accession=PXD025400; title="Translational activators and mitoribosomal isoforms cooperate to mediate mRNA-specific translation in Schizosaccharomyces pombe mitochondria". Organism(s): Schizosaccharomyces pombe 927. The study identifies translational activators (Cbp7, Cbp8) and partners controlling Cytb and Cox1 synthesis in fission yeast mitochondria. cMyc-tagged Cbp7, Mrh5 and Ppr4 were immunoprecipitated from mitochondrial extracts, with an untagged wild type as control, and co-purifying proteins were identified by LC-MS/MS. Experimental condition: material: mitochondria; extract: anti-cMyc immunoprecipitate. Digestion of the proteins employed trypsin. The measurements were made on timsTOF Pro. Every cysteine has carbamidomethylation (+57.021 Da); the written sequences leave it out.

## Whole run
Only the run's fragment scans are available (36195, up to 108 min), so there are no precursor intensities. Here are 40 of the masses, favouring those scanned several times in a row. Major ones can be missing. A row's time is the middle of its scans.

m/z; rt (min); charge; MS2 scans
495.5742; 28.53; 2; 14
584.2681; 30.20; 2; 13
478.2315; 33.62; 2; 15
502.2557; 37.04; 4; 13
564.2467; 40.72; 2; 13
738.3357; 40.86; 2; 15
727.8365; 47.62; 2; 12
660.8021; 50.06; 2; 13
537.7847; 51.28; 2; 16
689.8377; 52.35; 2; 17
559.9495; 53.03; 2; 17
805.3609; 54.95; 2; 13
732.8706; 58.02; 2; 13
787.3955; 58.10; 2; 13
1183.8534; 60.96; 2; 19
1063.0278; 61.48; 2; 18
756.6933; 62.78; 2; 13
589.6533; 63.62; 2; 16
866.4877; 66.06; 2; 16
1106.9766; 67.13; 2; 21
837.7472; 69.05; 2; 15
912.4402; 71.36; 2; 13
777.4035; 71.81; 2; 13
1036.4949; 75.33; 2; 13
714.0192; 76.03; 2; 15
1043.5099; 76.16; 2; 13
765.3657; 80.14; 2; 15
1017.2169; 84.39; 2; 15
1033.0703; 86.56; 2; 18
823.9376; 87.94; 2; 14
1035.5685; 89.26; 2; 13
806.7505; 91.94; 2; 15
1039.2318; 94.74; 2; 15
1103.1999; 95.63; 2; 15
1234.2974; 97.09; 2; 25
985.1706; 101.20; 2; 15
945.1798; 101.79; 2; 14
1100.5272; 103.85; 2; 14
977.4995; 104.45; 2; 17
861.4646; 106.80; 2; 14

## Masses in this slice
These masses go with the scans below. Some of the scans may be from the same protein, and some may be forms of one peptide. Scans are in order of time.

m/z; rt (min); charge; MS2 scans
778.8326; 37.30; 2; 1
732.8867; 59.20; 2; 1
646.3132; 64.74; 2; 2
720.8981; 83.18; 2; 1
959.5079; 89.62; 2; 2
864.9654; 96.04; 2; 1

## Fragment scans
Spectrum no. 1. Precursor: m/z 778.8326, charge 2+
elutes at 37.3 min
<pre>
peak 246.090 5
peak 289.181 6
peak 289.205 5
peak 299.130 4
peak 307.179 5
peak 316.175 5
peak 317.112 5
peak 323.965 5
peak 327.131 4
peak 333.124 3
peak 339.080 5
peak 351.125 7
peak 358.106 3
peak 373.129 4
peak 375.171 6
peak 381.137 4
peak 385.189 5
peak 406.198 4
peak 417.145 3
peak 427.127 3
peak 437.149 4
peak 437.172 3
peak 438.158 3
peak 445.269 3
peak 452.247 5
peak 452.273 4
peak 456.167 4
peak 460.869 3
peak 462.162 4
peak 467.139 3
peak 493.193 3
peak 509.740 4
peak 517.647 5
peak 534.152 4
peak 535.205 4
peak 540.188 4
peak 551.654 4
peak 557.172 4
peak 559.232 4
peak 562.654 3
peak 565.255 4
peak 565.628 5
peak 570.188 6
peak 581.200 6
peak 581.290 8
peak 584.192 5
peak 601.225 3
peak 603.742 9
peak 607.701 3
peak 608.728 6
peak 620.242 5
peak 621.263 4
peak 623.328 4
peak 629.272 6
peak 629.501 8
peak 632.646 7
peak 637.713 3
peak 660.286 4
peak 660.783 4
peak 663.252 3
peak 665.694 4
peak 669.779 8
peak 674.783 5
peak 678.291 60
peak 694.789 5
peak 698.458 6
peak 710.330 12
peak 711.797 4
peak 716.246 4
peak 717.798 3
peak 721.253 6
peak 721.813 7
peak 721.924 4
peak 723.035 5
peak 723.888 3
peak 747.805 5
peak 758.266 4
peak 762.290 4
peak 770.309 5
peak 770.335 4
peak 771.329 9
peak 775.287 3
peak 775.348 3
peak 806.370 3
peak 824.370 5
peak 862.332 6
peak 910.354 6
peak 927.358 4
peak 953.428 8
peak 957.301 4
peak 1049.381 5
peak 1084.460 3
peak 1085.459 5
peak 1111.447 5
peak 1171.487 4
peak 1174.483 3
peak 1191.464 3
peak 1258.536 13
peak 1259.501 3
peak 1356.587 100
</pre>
Peak identities: 299.130: b3, 452.247: y4, 456.167: b5-NH3, 462.162: internal SMEN, 493.193: internal EEYA, 581.290: y5, 621.263: y11-NH3^2+, 669.779: y12-NH3^2+, 678.291: y12^2+, 710.330: y6, 716.246: b7-NH3, 721.813: y13^2+, 770.309: precursor-NH3^2+, 806.370: y7-H2O, 824.370: y7, 953.428: y8, 1084.460: y9, 1171.487: y10, 1258.536: y11
Best match: NSPSSMENEEYAAK
Estimated probability: 0.99

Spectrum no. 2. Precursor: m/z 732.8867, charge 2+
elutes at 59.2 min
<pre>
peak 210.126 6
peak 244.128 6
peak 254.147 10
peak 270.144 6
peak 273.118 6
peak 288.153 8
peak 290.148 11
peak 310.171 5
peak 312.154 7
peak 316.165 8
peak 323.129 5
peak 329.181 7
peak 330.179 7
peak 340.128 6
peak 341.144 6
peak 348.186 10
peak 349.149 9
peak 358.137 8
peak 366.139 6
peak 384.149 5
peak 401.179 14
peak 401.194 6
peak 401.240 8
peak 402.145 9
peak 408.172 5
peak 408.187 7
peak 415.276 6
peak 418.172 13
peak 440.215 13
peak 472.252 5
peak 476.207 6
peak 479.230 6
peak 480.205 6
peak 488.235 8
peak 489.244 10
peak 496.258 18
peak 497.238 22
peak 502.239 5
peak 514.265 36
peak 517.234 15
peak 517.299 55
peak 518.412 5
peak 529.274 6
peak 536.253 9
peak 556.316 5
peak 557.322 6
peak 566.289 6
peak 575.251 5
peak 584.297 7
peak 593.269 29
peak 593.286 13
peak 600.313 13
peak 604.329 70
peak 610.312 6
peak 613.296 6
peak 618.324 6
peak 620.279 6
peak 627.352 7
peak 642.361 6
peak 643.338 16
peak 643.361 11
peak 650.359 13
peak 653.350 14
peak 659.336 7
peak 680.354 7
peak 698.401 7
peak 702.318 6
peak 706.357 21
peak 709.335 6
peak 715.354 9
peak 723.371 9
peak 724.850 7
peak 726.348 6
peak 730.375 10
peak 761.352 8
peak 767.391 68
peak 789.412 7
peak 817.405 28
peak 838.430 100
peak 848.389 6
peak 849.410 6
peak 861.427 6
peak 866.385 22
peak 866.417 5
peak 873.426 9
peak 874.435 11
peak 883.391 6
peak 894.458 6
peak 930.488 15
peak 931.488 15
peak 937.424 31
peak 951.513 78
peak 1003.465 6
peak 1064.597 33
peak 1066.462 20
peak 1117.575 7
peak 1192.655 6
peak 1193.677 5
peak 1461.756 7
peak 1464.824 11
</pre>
Peak identities: 273.118: b3, 329.181: internal SQL, 384.149: b4-NH3, 401.179: b4, 497.238: b5-NH3, 514.265: b5, 517.299: y5, 604.329: y6, 610.312: b6-NH3, 767.391: y7, 838.430: y8, 951.513: y9, 1064.597: y10, 1192.655: y11
Best match: ANSQLLAYSPSSVK
Estimated probability: 0.99
Probably co-isolated: SSLLEACLGNM[Oxidation]QK, 2+, precursor 733.85. Ions: 288.153: b3, 401.240: b4, 536.253: y4, 593.269: y5, 706.357: y6, 761.352: b7, 866.385: y7, 874.435: b8, 937.424: y8, 1066.462: y9

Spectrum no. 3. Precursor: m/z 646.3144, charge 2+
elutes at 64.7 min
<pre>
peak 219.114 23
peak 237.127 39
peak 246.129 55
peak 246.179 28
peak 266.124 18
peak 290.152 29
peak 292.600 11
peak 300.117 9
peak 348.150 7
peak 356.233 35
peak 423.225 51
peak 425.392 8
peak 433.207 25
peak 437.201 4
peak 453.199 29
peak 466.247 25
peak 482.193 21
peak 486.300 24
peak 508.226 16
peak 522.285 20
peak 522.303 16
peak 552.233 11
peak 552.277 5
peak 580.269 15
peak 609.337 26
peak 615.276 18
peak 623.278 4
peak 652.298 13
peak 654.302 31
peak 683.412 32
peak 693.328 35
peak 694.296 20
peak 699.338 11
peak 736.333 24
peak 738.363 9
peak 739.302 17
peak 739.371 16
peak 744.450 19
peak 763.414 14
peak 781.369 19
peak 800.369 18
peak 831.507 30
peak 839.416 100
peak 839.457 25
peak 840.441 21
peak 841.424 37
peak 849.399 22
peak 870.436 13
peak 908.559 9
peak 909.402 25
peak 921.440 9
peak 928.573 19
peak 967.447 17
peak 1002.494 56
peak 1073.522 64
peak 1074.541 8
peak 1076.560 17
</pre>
Peak identities: 219.114: b2, 290.152: b3, 423.225: y3, 623.278: b6-H2O, 738.363: y6, 839.416: y7, 1002.494: y8, 1073.522: y9
Best match: AFAYTSEVFEK
Estimated probability: 0.99

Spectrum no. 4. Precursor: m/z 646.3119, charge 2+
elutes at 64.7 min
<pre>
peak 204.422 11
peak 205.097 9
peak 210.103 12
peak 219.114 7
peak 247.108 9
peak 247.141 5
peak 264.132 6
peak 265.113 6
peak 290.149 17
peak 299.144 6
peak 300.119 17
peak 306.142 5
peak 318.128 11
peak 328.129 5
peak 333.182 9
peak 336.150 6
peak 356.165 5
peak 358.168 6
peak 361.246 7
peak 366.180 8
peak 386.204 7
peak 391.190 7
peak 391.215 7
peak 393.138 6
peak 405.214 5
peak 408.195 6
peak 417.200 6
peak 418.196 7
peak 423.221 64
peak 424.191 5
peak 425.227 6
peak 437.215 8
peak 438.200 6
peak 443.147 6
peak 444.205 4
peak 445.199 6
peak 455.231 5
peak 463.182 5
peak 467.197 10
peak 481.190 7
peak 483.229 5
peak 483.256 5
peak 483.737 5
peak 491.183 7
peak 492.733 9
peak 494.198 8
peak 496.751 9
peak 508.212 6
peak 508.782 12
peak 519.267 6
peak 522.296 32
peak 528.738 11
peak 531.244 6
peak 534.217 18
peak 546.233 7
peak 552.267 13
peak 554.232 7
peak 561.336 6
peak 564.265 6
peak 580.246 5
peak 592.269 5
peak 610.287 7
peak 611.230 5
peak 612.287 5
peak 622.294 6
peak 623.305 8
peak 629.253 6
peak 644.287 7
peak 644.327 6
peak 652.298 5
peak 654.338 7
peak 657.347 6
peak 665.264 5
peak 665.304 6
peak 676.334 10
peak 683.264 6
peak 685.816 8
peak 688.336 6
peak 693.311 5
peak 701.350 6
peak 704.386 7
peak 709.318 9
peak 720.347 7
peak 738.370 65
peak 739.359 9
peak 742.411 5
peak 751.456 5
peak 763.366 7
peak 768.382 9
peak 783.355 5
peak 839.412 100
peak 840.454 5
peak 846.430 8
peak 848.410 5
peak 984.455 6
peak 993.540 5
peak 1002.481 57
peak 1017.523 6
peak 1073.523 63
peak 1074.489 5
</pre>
The same precursor as scan 3 and at about the same time. The peaks in common include that scan's b2, b3, y3, y6, y7, y8 and y9.
Peak identities: 219.114: b2, 290.149: b3, 405.214: y3-H2O, 417.200: internal TSEV, 423.221: y3, 483.229: internal FAYT, 492.733: y8-H2O^2+, 522.296: y4, 528.738: y9-NH3^2+, 720.347: y6-H2O, 738.370: y6, 839.412: y7, 984.455: y8-H2O, 1002.481: y8, 1073.523: y9
Best match: AFAYTSEVFEK
Estimated probability: 0.99

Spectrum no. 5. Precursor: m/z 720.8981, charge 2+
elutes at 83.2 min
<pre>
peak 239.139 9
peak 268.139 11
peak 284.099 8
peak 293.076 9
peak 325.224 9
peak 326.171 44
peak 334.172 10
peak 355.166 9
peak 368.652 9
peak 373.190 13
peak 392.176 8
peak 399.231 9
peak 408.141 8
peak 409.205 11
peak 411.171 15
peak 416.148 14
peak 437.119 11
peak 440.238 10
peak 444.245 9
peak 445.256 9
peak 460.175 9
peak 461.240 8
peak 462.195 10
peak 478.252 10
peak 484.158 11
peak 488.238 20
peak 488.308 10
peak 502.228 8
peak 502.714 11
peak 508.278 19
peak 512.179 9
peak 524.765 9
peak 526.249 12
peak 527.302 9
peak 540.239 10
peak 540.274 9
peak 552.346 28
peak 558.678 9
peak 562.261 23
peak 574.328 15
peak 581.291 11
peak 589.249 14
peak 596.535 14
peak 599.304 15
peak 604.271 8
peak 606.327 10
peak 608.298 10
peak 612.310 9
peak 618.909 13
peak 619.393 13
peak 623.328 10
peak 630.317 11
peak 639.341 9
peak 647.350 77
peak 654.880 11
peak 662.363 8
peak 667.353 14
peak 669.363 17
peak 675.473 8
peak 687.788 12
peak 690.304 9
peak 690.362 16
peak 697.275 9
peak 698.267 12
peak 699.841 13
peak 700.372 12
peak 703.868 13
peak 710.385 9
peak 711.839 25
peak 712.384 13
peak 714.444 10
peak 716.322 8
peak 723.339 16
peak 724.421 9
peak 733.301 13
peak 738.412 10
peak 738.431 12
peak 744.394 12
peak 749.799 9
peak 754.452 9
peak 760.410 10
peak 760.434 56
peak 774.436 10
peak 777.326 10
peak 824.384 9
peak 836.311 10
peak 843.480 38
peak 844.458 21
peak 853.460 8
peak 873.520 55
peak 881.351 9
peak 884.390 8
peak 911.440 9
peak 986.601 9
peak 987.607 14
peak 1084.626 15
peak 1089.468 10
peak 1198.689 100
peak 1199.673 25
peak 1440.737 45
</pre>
Peak identities: 326.171: internal PDI, 444.245: y4-NH3, 630.317: y5-NH3, 647.350: y5, 712.384: precursor-NH3^2+, 738.412: internal PDIIIW, 760.434: y6, 873.520: y7, 986.601: y8, 1198.689: y10
Best match: NQPDIIIWNLSK
Estimated probability: 0.90

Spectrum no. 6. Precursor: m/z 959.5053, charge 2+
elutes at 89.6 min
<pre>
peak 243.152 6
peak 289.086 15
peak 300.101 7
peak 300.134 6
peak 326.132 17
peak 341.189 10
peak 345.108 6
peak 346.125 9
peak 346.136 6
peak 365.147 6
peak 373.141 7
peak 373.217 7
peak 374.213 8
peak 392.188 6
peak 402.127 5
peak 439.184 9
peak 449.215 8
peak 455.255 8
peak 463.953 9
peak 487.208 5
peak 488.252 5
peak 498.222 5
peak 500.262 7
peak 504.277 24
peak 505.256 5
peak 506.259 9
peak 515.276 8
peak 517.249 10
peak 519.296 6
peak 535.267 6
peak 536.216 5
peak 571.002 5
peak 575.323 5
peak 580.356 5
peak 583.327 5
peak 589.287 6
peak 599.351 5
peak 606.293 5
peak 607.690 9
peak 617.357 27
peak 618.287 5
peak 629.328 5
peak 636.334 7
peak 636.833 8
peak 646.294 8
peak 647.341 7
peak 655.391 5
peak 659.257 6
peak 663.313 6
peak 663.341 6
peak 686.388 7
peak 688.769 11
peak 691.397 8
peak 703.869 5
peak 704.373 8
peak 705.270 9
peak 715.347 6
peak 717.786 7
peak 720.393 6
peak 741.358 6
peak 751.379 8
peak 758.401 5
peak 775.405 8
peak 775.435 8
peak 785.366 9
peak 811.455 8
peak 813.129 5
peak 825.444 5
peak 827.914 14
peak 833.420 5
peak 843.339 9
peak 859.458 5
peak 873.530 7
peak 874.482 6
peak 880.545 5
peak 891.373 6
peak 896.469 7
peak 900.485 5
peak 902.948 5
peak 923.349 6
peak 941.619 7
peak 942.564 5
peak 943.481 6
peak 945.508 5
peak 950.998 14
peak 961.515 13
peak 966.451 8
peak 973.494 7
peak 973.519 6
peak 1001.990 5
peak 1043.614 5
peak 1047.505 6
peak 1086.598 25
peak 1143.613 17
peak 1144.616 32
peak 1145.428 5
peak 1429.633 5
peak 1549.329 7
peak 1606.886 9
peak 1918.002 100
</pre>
Peak identities: 504.277: y4, 599.351: y5-H2O, 617.357: y5, 629.328: b6-H2O, 636.334: y11^2+, 636.833: y11^2+ isotope, 647.341: b6, 775.405: b7, 859.458: y7, 902.948: y16^2+, 945.508: b9, 950.998: precursor-NH3^2+, 973.494: y8, 1086.598: y9, 1143.613: y10, 1918.002: precursor
Best match: IGTFDLQGINNQIESLR
Estimated probability: 0.99

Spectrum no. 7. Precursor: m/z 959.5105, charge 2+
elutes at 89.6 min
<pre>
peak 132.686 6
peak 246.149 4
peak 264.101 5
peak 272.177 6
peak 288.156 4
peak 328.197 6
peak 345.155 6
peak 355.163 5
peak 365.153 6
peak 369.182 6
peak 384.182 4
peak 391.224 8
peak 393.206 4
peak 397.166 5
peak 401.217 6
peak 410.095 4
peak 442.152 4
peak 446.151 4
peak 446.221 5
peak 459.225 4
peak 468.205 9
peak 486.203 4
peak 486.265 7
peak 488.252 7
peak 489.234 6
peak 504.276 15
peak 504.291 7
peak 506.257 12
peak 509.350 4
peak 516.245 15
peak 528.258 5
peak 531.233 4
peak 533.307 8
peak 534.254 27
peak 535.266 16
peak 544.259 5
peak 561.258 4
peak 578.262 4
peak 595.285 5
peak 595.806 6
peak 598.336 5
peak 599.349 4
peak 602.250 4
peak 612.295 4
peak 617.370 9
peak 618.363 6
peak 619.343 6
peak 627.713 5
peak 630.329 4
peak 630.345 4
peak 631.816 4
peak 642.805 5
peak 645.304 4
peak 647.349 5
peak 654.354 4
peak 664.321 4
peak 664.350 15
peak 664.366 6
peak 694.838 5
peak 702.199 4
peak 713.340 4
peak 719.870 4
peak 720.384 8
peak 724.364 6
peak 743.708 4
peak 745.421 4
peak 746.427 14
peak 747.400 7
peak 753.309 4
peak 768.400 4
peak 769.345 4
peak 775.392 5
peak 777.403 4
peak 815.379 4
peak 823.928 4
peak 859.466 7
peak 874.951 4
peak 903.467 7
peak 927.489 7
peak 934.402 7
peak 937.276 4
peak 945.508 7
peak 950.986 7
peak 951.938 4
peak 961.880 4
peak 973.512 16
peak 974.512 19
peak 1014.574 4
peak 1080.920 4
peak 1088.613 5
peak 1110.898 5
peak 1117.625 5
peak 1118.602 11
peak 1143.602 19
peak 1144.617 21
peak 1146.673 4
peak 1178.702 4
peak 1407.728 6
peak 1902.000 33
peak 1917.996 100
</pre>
The same precursor as scan 6 and at about the same time. Shared peaks include that scan's b6, b7, b9, y4, y5, y7, y8 and y10.
Peak identities: 401.217: b4-H2O, 486.265: y4-H2O, 504.276: y4, 516.245: b5-H2O, 534.254: b5, 599.349: y5-H2O, 617.370: y5, 619.343: a6, 647.349: b6, 745.421: y6, 747.400: a7, 775.392: b7, 815.379: b8-NH3, 823.928: y14^2+, 859.466: y7, 927.489: b9-H2O, 945.508: b9, 950.986: precursor-NH3^2+, 973.512: y8, 974.512: y8 isotope, 1143.602: y10, 1917.996: precursor
Best match: IGTFDLQGINNQIESLR
Estimated probability: 0.99

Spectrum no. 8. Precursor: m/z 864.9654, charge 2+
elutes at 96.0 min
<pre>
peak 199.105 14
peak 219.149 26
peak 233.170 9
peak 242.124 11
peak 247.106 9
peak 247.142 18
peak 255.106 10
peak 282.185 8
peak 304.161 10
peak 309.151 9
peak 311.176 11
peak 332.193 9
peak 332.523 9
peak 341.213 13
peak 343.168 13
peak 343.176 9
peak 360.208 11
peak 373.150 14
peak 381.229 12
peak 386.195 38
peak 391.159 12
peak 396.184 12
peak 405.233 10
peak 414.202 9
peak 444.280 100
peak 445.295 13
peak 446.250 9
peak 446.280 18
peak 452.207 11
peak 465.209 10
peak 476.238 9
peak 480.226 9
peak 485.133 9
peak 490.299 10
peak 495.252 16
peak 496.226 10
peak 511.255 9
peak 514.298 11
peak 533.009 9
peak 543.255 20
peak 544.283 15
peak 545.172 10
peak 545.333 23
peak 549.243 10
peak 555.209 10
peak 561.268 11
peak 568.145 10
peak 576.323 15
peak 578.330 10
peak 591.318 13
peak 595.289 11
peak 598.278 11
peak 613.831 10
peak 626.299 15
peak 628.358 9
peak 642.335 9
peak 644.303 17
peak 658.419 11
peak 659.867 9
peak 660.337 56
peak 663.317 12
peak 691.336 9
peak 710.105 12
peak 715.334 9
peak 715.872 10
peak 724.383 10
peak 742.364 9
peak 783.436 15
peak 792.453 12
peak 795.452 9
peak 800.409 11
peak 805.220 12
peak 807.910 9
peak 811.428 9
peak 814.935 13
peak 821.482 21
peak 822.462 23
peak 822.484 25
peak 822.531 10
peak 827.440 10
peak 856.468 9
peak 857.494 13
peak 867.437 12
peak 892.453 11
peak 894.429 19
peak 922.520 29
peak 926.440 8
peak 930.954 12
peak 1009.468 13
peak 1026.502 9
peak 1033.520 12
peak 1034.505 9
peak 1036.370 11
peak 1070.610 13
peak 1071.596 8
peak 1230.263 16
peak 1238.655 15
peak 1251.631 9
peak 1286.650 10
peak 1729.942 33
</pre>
Peak identities: 219.149: a2, 247.142: b2, 444.280: y4, 545.333: y5, 642.335: b7-H2O, 658.419: y6, 660.337: b7, 821.482: y7, 922.520: y8
Best match: FVEGGGLFTYLTPSLK
Estimated probability: 0.90

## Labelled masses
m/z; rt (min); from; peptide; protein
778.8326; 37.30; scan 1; NSPSSMENEEYAAK; SPAC20G4.05c
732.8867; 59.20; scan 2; ANSQLLAYSPSSVK; SPAC20G4.05c
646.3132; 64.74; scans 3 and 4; AFAYTSEVFEK; SPAC20G4.05c
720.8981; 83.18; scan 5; NQPDIIIWNLSK; SPAC20G4.05c
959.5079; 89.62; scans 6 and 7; IGTFDLQGINNQIESLR; SPAC20G4.05c
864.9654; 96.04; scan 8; FVEGGGLFTYLTPSLK; SPAC20G4.05c

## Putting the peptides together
- Scans 1, 2, 3, 4, 5, 6, 7 and 8: 6 peptides of Protein adenylyltransferase SelO, mitochondrial (SPAC20G4.05c, O13890). These scans cover residues 43-72, 216-232, 326-337, 371-381 and 438-451 of its 568 residues.